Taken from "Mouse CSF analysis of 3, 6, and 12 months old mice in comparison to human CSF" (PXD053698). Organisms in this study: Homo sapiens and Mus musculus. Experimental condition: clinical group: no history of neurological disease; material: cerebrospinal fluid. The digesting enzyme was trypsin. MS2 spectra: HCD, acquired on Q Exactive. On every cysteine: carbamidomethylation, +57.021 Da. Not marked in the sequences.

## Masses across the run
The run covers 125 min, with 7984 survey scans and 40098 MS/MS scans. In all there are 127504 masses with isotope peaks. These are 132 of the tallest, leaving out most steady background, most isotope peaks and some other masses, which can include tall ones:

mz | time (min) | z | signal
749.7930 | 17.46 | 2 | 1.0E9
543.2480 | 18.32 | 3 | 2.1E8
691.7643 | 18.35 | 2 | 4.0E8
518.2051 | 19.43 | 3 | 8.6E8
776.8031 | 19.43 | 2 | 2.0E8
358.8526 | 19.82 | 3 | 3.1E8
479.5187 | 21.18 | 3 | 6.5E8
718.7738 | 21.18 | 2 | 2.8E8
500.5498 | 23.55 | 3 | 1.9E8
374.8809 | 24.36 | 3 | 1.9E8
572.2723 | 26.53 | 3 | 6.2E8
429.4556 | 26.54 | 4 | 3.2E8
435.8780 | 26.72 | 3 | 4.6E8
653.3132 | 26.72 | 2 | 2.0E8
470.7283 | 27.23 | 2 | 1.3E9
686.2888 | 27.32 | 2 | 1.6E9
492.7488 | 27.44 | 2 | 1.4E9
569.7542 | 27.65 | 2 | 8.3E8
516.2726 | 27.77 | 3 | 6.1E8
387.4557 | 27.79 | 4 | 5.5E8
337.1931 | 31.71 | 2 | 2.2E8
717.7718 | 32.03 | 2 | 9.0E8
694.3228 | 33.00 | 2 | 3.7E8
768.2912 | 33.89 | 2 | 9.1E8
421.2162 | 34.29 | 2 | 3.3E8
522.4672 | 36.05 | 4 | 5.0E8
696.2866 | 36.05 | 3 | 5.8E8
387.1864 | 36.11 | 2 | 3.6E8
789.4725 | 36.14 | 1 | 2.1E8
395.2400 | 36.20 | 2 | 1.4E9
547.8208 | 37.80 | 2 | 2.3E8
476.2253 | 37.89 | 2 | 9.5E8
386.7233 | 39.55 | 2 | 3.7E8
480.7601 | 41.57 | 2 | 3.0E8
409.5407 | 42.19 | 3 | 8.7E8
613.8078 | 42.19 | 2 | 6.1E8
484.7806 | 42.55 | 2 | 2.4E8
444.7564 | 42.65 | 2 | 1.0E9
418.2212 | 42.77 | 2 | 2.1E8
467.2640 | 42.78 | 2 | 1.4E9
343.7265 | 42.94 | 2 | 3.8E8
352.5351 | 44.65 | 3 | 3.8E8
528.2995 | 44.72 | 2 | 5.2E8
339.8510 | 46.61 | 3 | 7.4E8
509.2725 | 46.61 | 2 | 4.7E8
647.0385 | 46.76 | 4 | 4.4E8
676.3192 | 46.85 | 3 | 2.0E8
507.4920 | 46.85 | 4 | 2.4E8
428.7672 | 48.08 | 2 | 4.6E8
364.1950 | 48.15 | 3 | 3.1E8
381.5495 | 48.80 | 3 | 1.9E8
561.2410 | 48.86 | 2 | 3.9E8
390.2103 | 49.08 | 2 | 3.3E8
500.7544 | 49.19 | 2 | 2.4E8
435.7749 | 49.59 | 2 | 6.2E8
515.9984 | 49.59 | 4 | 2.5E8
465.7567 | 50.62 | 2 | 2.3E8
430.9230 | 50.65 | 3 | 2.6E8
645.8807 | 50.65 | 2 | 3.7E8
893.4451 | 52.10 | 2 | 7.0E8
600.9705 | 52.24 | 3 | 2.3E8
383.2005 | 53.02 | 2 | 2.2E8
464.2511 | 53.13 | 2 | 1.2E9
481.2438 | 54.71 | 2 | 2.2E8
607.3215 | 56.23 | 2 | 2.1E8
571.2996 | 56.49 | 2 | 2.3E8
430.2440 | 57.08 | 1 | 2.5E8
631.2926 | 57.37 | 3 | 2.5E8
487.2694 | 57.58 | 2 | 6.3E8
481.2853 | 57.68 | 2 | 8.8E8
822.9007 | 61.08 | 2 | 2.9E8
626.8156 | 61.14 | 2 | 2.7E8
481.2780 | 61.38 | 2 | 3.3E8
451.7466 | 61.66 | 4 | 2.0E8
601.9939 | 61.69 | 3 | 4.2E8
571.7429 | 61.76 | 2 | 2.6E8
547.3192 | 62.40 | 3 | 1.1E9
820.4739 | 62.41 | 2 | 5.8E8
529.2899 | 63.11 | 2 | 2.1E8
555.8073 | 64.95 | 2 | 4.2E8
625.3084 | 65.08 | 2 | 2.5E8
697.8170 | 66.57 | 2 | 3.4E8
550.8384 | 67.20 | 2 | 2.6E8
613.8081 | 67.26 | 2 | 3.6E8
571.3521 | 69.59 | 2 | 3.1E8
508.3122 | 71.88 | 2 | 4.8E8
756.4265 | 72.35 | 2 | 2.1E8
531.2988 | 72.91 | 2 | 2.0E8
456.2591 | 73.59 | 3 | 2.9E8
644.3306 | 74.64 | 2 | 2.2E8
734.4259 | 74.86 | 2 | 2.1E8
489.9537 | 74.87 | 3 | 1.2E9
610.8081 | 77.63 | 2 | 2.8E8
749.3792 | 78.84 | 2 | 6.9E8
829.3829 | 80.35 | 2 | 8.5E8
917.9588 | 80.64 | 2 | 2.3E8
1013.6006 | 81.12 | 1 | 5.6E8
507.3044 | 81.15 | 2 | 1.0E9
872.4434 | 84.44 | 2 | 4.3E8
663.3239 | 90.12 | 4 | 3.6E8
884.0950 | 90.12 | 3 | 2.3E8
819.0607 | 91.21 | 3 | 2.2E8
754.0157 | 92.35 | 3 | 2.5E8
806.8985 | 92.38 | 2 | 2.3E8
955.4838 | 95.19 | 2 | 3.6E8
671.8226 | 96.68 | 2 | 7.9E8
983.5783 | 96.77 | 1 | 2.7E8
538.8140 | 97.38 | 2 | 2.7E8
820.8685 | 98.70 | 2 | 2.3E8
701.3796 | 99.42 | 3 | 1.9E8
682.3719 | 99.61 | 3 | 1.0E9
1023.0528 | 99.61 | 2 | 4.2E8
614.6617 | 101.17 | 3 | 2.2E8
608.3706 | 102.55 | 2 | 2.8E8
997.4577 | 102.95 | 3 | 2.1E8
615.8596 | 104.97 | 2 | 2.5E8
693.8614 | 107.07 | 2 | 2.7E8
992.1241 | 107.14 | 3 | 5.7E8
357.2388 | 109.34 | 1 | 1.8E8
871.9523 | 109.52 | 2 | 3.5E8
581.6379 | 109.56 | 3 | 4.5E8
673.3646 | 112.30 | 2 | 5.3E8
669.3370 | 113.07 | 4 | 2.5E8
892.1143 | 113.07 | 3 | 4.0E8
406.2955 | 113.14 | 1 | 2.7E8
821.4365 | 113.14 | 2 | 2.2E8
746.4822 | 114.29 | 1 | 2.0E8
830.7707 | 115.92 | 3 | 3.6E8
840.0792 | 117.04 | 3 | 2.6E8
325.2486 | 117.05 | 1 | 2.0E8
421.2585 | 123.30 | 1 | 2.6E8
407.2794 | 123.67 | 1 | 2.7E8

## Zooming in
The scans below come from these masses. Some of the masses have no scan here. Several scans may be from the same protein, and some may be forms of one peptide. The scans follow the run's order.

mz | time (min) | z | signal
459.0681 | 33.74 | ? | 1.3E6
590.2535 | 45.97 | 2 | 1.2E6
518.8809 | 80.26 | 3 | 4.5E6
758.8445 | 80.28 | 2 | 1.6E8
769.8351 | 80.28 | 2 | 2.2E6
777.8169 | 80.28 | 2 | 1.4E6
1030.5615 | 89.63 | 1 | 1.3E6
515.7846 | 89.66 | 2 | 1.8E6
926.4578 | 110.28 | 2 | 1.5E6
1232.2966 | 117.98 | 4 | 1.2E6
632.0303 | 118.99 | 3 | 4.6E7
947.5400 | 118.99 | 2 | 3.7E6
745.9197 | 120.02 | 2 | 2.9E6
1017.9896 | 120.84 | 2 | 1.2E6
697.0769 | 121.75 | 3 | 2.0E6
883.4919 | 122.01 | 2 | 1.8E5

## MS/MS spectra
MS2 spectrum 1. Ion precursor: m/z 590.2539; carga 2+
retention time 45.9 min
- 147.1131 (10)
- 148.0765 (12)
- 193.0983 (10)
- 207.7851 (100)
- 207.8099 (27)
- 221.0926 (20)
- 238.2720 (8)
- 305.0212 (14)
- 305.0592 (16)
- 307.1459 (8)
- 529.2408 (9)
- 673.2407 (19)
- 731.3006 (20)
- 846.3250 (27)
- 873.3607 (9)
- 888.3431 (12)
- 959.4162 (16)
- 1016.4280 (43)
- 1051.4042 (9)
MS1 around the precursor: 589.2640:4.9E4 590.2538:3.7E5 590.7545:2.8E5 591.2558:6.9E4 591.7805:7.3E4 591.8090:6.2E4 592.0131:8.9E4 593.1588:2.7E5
Assignments:
- y1, 147.1131
- a2, 193.0983
- b2, 221.0926
- y2, 307.1459
- b6, 673.2407
- y6, 731.3006
- y7, 846.3250
- b8, 873.3607
- y8, 959.4162
- y9, 1016.4280
Rank 1: YGLDSDLSCK and a sodium ion in place of a proton (+21.982 Da), position not fixed by the fragments
Match probability: 90%
Alternative assignments: none close
Source protein: Pigment epithelium-derived factor (SERPINF1, P36955)

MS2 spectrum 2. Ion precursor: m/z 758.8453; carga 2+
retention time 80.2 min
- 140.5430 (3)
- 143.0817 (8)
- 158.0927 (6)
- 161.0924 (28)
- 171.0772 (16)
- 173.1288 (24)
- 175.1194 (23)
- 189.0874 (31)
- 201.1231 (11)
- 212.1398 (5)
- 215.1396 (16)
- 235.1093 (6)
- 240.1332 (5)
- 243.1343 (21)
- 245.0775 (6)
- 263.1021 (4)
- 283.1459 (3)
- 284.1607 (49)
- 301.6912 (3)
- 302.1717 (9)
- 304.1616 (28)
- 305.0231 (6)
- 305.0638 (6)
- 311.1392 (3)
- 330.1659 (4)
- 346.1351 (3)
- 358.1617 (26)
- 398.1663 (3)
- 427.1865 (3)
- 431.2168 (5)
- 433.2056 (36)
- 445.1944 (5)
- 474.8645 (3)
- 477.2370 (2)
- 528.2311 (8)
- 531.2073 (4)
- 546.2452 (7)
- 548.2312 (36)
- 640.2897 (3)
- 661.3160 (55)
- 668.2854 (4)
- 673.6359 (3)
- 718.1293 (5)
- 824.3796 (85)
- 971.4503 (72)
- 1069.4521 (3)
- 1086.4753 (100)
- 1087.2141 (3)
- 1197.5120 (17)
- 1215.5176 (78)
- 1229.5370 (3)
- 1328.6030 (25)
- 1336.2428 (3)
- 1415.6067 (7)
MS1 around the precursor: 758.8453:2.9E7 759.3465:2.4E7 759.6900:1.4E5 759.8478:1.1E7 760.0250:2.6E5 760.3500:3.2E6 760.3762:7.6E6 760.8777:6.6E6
Assignments:
- y1-NH3, 158.0927
- a2, 161.0924
- b2-H2O, 171.0772
- int(SL-CO), 173.1288
- y1, 175.1194
- b2, 189.0874
- int(SL), 201.1231
- int(LE-CO), 215.1396
- int(DF-CO), 235.1093
- int(LE), 243.1343
- int(ED), 245.0775
- int(DF), 263.1021
- int(FY-CO), 283.1459
- b3-H2O, 284.1607
- b3, 302.1717
- y2, 304.1616
- int(FY), 311.1392
- int(SLE), 330.1659
- int(LED), 358.1617
- b4, 431.2168
- y3, 433.2056
- int(SLED), 445.1944
- b5-H2O, 528.2311
- y4-NH3, 531.2073
- b5, 546.2452
- y4, 548.2312
- y5, 661.3160
- y6, 824.3796
- y7, 971.4503
- y8-NH3, 1069.4521
- y8, 1086.4753
- y9-H2O, 1197.5120
- y9, 1215.5176
- y10, 1328.6030
Rank 1: TSLEDFYLDEER
Match probability: 99%
Alternative assignments: none close
Source protein: Pigment epithelium-derived factor (SERPINF1, P36955)

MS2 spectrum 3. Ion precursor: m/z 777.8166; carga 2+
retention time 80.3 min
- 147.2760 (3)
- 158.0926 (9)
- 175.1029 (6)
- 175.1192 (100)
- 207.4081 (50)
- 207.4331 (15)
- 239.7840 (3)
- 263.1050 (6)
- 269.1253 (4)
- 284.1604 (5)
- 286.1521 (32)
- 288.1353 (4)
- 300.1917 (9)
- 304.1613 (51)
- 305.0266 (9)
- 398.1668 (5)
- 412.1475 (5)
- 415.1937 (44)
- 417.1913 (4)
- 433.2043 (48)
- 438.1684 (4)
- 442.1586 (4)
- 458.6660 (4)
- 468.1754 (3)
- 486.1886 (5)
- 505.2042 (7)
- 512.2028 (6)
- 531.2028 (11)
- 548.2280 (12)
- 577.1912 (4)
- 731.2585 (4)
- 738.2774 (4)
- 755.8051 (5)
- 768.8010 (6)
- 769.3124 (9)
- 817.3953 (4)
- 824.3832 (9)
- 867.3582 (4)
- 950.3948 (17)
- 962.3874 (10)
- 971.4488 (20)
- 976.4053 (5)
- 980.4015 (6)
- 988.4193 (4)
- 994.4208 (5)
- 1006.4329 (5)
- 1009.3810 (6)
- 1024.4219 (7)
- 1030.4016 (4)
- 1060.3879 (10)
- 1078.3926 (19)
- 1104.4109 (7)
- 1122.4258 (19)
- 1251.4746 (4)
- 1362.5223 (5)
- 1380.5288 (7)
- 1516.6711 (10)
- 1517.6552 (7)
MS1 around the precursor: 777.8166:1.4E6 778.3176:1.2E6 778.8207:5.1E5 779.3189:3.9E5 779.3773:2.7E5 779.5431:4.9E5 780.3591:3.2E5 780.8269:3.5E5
Compared with scan 2, this peptide measures about 37.94 Da heavier. Recurring here: scan 2's y1, y2, y3, y4, y6 and y7.
Assignments:
- y1-NH3, 158.0926
- y1, 175.1192
- int(DF), 263.1050
- b3-H2O, 284.1604
- y2-H2O, 286.1521
- y2, 304.1613
- y3-H2O, 415.1937
- y3, 433.2043
- y4-NH3, 531.2028
- y4, 548.2280
- b6, 731.2585
- precursor-NH3++, 769.3124
- y6, 824.3832
- y7, 971.4488
- b9-H2O, 1104.4109
- b9, 1122.4258
- b10, 1251.4746
- b11-H2O, 1362.5223
- b11, 1380.5288
Rank 1: TSLEDFYLDEER + a calcium ion in place of two protons (+37.947 Da) (site open)
Match probability: 90%
Alternative assignments: none close
Source protein: Pigment epithelium-derived factor (SERPINF1, P36955)

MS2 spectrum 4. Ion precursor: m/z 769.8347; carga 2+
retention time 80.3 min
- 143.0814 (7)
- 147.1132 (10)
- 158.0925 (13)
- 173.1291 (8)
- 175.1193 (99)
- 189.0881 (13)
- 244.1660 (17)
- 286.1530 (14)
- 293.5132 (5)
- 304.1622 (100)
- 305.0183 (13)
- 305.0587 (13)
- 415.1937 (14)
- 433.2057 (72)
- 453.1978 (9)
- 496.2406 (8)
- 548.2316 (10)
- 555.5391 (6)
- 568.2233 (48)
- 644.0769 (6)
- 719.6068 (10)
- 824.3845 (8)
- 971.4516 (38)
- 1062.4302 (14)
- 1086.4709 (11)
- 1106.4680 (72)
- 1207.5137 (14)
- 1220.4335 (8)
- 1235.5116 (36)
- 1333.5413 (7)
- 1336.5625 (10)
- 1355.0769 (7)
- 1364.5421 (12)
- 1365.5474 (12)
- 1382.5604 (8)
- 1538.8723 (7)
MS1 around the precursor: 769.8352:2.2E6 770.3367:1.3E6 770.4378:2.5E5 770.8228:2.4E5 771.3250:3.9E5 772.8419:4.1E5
Relative to scan 2, this peptide measures about 21.98 Da heavier. The peaks in common include that scan's b2, y1, y2, y3, y4, y6, y7 and y8. Shifted by that mass: that scan's b4 to 453.1978, b5 to 568.2233.
Assignments:
- y1-NH3, 158.0925
- y1, 175.1193
- b2, 189.0881
- y2-H2O, 286.1530
- y2, 304.1622
- y3-H2O, 415.1937
- y3, 433.2057
- b4, 453.1978
- y4, 548.2316
- b5, 568.2233
- y6, 824.3845
- y7, 971.4516
- y8, 1086.4709
- b9, 1106.4680
- a10, 1207.5137
- b10, 1235.5116
- a11, 1336.5625
- b11, 1364.5421
- b11 iso1, 1365.5474
Rank 1: TSLEDFYLDEER with a sodium ion in place of a proton (+21.982 Da) (unlocalised)
Match probability: 90%
Alternative assignments: none close
Source protein: Pigment epithelium-derived factor (SERPINF1, P36955)

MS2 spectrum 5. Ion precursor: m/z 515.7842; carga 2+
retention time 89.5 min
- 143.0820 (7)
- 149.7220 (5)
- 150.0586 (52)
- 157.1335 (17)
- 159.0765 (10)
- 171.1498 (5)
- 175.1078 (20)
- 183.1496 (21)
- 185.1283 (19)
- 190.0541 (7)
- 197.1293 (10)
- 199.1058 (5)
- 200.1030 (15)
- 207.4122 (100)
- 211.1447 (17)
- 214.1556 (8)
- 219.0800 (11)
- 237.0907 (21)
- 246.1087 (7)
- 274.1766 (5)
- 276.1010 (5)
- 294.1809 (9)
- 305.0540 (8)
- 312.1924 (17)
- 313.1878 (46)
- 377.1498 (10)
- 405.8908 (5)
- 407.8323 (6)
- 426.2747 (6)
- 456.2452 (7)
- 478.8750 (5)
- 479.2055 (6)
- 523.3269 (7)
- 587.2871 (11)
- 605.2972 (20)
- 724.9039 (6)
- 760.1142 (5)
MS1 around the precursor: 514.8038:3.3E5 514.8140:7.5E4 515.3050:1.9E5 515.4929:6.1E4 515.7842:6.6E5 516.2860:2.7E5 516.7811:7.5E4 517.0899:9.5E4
Assignments:
- y1, 150.0586
- a2, 157.1335
- int(TG), 159.0765
- int(LP-CO), 183.1496
- b2, 185.1283
- int(AQ), 200.1030
- int(LP), 211.1447
- y2-H2O, 219.0800
- y2, 237.0907
- int(TGS), 246.1087
- y3-H2O, 276.1010
- int(PLT-H2O), 294.1809
- int(PLT), 312.1924
- b3, 313.1878
- y4-H2O, 377.1498
- b4, 426.2747
- int(PLTGS), 456.2452
- b5, 523.3269
- y6-H2O, 587.2871
- y6, 605.2972
Rank 1: IAQLPLTGSM
Match probability: 99%
Alternative assignments: none close
Source protein: Pigment epithelium-derived factor (SERPINF1, P36955)

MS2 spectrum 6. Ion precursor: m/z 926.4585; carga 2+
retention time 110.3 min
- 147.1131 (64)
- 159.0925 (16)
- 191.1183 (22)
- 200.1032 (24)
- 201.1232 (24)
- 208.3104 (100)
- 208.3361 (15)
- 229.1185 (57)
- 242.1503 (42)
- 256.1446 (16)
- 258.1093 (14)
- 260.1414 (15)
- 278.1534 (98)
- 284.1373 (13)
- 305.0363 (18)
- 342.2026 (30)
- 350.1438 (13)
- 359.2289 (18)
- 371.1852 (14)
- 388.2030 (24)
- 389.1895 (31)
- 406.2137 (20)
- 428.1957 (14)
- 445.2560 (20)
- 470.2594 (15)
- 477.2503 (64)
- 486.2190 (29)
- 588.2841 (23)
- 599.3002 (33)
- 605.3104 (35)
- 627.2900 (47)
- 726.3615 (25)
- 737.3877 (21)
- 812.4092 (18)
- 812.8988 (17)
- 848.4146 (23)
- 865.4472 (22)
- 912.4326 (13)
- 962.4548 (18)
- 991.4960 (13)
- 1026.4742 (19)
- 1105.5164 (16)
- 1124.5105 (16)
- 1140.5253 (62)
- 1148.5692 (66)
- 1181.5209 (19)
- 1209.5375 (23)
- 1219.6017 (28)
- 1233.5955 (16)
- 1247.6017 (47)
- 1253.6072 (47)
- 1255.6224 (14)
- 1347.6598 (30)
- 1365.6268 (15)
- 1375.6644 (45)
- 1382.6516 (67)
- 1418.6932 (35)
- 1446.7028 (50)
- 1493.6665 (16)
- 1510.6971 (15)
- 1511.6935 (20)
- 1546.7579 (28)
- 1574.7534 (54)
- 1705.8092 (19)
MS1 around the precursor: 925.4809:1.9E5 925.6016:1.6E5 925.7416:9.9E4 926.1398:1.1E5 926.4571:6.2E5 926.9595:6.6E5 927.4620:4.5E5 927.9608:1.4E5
Assignments: no ion series assigned
Rank 1: none found

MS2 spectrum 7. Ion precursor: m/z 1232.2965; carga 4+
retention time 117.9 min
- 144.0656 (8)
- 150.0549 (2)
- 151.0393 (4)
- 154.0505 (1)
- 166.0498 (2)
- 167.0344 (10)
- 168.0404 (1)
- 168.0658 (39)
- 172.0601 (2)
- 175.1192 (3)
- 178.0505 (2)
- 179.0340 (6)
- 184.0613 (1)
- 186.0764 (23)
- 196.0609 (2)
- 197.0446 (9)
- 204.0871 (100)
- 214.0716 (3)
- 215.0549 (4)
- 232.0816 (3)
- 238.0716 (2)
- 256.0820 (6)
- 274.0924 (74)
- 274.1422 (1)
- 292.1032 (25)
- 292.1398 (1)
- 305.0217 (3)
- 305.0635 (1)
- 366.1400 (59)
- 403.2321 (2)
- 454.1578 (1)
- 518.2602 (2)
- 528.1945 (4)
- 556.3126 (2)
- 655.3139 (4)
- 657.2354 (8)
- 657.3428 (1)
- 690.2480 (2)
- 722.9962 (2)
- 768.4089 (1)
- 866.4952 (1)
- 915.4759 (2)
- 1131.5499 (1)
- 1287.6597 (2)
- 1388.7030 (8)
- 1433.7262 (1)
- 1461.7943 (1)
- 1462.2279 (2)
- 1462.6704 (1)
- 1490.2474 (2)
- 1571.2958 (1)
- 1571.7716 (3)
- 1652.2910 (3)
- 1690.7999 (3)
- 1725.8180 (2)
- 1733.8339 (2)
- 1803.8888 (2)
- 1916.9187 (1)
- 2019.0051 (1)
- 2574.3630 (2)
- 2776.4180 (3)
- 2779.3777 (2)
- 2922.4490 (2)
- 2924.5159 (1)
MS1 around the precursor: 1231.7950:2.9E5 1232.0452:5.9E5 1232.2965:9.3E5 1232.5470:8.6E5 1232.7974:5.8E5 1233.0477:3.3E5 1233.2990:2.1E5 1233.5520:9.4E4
Assignments:
- oxonium HexNAc fragment, 144.0656
- oxonium HexNAc-2H2O, 168.0658
- y1, 175.1192
- oxonium HexNAc-H2O, 186.0764
- oxonium HexNAc, 204.0871
- oxonium NeuAc-H2O, 274.0924
- oxonium NeuAc, 292.1032
- oxonium HexHexNAc, 366.1400
- y3, 403.2321
- y4, 518.2602
- oxonium Hex2HexNAc, 528.1945
- b5, 556.3126
- y5, 655.3139
- oxonium HexHexNAcNeuAc, 657.2354
- y6, 768.4089
- y7, 915.4759
- y9, 1131.5499
- Y1++, 1388.7030
- Y2++, 1490.2474
- Y4++, 1652.2910
- y14, 1690.7999
- y15, 1803.8888
- Y1, 2776.4180
- Y1+Fuc, 2922.4490
Rank 1: VTQN[+2350.8304]LTLIEESLTSEFIHDIDR via the M+2 peak
Match probability: 90%
Alternative assignments: none close
Source protein: Pigment epithelium-derived factor (SERPINF1, P36955)

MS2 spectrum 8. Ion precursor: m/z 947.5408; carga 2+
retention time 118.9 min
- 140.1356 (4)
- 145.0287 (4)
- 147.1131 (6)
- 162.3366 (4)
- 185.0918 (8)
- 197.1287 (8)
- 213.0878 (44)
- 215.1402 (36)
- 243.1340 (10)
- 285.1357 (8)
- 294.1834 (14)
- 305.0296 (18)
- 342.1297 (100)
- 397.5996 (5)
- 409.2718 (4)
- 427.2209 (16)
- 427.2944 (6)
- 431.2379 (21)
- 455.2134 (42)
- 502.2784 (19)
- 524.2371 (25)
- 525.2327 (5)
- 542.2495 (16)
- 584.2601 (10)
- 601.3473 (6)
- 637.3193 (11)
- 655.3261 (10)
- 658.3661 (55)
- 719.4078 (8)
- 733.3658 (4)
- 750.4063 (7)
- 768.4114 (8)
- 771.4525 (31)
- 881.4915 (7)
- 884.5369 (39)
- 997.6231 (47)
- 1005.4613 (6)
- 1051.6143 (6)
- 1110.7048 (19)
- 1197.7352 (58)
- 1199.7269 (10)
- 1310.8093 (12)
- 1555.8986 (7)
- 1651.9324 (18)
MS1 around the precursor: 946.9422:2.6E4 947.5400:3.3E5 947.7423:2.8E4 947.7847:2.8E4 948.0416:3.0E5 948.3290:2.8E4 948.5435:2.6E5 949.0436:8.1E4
Assignments:
- y1, 147.1131
- int(PD-CO), 185.0918
- int(PD), 213.0878
- a2, 215.1402
- b2, 243.1340
- int(HF), 285.1357
- y2, 294.1834
- int(PDE), 342.1297
- a4, 427.2209
- int(ISIL), 427.2944
- y3, 431.2379
- b4, 455.2134
- y4, 502.2784
- int(PDEIS), 542.2495
- b5, 584.2601
- y5, 601.3473
- int(PDEISI), 655.3261
- y6, 658.3661
- y7, 771.4525
- y8, 884.5369
- y9, 997.6231
- y10, 1110.7048
- y11, 1197.7352
- y12, 1310.8093
- y15, 1651.9324
Rank 1: EIPDEISILLLGVAHFK
Match probability: 99%
Alternative assignments: none close
Source protein: Pigment epithelium-derived factor (SERPINF1, P36955)

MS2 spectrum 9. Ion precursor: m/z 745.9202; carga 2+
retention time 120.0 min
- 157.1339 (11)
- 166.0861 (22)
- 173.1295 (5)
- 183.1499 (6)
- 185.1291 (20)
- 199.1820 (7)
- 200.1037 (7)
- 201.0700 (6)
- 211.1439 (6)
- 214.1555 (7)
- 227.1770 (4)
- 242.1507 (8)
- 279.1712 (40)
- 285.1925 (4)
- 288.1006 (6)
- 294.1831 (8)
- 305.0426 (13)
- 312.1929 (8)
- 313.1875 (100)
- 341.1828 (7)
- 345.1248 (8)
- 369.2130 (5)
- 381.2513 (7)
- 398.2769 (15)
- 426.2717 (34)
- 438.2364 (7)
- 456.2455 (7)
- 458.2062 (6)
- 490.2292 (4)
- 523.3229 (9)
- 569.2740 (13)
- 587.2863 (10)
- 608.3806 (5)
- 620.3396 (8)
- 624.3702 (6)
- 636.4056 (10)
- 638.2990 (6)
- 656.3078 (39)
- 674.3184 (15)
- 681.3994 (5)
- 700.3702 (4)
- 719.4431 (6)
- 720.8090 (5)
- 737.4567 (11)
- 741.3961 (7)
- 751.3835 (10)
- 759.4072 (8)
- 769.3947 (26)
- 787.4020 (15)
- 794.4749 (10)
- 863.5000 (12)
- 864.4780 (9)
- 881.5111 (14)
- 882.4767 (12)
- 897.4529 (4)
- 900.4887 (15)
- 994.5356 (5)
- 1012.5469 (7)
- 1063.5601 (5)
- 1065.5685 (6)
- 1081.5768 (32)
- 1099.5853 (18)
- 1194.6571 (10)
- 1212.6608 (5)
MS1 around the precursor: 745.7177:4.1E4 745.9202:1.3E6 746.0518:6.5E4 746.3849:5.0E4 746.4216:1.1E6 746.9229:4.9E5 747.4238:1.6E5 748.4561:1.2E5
Compared with scan 5, this peptide measures about 460.27 Da heavier. Shared peaks include scan 5's b2, b3, b4 and b5. Moved by the same mass: that scan's y6 to 1065.5685 (y10 here).
Assignments:
- a2, 157.1339
- y1, 166.0861
- int(LP-CO), 183.1499
- b2, 185.1291
- int(II-CO), 199.1820
- int(AQ), 200.1037
- int(LP), 211.1439
- int(QL-CO), 214.1555
- int(II), 227.1770
- int(QL), 242.1507
- y2, 279.1712
- a3, 285.1925
- int(PLT-H2O), 294.1831
- int(PLT), 312.1929
- b3, 313.1875
- int(PLTG), 369.2130
- a4, 398.2769
- b4, 426.2717
- int(PLTGS), 456.2455
- b5, 523.3229
- int(PLTGSM), 587.2863
- b6, 636.4056
- b7-H2O, 719.4431
- b7, 737.4567
- b8, 794.4749
- b9-H2O, 863.5000
- b9-NH3, 864.4780
- b9, 881.5111
- b10-H2O, 994.5356
- b10, 1012.5469
- y10, 1065.5685
- b11-H2O, 1081.5768
- b11, 1099.5853
- b12-H2O, 1194.6571
- b12, 1212.6608
Rank 1: IAQLPLTGSMSIIF
Match probability: 99%
Alternative assignments: none close
Source protein: Pigment epithelium-derived factor (SERPINF1, P36955)

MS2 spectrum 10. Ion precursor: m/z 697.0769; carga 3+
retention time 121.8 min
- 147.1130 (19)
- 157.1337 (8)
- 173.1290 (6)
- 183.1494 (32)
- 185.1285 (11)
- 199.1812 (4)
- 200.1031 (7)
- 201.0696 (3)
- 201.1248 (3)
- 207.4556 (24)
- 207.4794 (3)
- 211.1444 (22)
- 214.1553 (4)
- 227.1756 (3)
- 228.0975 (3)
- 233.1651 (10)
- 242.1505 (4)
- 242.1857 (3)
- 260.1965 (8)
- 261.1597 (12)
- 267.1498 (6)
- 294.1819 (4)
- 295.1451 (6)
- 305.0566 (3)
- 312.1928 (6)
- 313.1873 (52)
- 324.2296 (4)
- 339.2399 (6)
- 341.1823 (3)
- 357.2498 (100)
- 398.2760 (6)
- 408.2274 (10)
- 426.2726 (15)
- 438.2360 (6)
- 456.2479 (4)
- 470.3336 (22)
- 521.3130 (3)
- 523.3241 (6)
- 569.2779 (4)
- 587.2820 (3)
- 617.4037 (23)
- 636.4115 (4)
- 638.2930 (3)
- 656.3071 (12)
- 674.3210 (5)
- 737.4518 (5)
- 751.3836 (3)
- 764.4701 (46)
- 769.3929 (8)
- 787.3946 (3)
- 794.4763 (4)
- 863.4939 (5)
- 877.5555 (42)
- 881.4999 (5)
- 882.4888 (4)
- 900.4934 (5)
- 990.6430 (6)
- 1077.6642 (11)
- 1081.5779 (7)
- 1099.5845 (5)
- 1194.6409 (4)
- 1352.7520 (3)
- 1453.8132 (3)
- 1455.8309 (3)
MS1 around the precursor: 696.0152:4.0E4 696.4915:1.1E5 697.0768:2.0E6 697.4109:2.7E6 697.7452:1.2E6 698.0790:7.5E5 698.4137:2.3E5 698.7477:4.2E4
Relative to scan 9, the neutral mass is about 598.38 Da heavier. Recurring here: that scan's b3, b4, b5, b6, b7, b8, b9 and b11. Shifted by that mass: scan 9's y1 to 764.4701 (y6 here), y2 to 877.5555 (y7 here).
Assignments:
- y1, 147.1130
- a2, 157.1337
- int(SI-CO), 173.1290
- int(LP-CO), 183.1494
- b2, 185.1285
- int(II-CO), 199.1812
- int(AQ), 200.1031
- int(SI), 201.1248
- int(LP), 211.1444
- int(QL-CO), 214.1553
- int(II), 227.1756
- int(IF-CO), 233.1651
- int(QL), 242.1505
- y2-H2O, 242.1857
- y2, 260.1965
- int(IF), 261.1597
- int(FF-CO), 267.1498
- int(PLT-H2O), 294.1819
- int(FF), 295.1451
- int(PLT), 312.1928
- b3, 313.1873
- int(LPL), 324.2296
- y3-H2O, 339.2399
- y3, 357.2498
- a4, 398.2760
- int(IFF), 408.2274
- b4, 426.2726
- int(PLTGS), 456.2479
- y4, 470.3336
- int(IIFF), 521.3130
- b5, 523.3241
- int(PLTGSM), 587.2820
- y5, 617.4037
- b6, 636.4115
- b7, 737.4518
- y6, 764.4701
- b8, 794.4763
- b9-H2O, 863.4939
- y7, 877.5555
- b9, 881.4999
- y8, 990.6430
- y9, 1077.6642
- b11-H2O, 1081.5779
- b11, 1099.5845
- y12, 1352.7520
- y13, 1453.8132
Rank 1: IAQLPLTGSMSIIFFLPLK
Match probability: 99%
Alternative assignments: none close
Source protein: Pigment epithelium-derived factor (SERPINF1, P36955)

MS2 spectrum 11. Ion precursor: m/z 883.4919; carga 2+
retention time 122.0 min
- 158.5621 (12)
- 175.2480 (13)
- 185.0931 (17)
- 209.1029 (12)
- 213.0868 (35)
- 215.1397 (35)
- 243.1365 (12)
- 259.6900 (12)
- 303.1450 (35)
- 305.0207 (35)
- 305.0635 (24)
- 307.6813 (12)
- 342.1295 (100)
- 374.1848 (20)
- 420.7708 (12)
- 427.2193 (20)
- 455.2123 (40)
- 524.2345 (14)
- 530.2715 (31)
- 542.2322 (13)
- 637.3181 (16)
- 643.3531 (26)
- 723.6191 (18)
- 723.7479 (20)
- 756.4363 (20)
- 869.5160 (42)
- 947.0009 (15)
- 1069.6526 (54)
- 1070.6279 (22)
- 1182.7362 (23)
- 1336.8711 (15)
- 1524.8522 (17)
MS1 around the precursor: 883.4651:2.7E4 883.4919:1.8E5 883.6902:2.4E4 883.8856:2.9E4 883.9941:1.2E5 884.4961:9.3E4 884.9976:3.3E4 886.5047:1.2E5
Compared with scan 8, the neutral mass is about 128.10 Da lighter. The peaks in common include that scan's b2 and b4. Moved by the same mass: that scan's y3 to 303.1450 (y2 here), y4 to 374.1848 (y3 here), y6 to 530.2715 (y5 here), y7 to 643.3531 (y6 here), y8 to 756.4363 (y7 here).
Assignments:
- int(PD-CO), 185.0931
- int(AH), 209.1029
- int(PD), 213.0868
- a2, 215.1397
- b2, 243.1365
- y2, 303.1450
- int(PDE), 342.1295
- y3, 374.1848
- a4, 427.2193
- b4, 455.2123
- y5, 530.2715
- y6, 643.3531
- y7, 756.4363
- y8, 869.5160
- y10, 1069.6526
- y11, 1182.7362
Rank 1: EIPDEISILLLGVAHF
Match probability: 99%
Alternative assignments: none close
Source protein: Pigment epithelium-derived factor (SERPINF1, P36955)

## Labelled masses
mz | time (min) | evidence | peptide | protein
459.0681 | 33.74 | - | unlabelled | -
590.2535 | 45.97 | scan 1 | YGLDSDLSCK with a sodium ion in place of a proton (+21.982 Da); the site is not settled | SERPINF1
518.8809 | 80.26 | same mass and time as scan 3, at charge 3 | TSLEDFYLDEER plus a calcium ion in place of two protons (+37.947 Da), site not determined | SERPINF1
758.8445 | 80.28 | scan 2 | TSLEDFYLDEER | SERPINF1
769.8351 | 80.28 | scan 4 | TSLEDFYLDEER and a sodium ion in place of a proton (+21.982 Da), position not fixed by the fragments | SERPINF1
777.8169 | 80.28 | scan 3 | TSLEDFYLDEER + a calcium ion in place of two protons (+37.947 Da) (site open) | SERPINF1
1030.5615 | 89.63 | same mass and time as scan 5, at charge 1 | IAQLPLTGSM | SERPINF1
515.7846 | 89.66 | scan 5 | IAQLPLTGSM | SERPINF1
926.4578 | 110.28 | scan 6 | unlabelled | -
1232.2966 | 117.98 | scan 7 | VTQN[+2350.8304]LTLIEESLTSEFIHDIDR via the M+2 peak | SERPINF1
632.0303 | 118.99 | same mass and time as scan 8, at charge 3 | EIPDEISILLLGVAHFK | SERPINF1
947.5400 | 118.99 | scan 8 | EIPDEISILLLGVAHFK | SERPINF1
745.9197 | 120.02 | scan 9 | IAQLPLTGSMSIIF | SERPINF1
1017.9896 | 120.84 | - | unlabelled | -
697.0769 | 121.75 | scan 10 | IAQLPLTGSMSIIFFLPLK | SERPINF1
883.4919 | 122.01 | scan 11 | EIPDEISILLLGVAHF | SERPINF1

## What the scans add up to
- Scans 1, 2, 3, 4, 5, 7, 8, 9, 10 and 11: 8 peptides of Pigment epithelium-derived factor (SERPINF1, P36955). These scans cover residues 198-214, 226-237 and 253-303 of its 418 residues.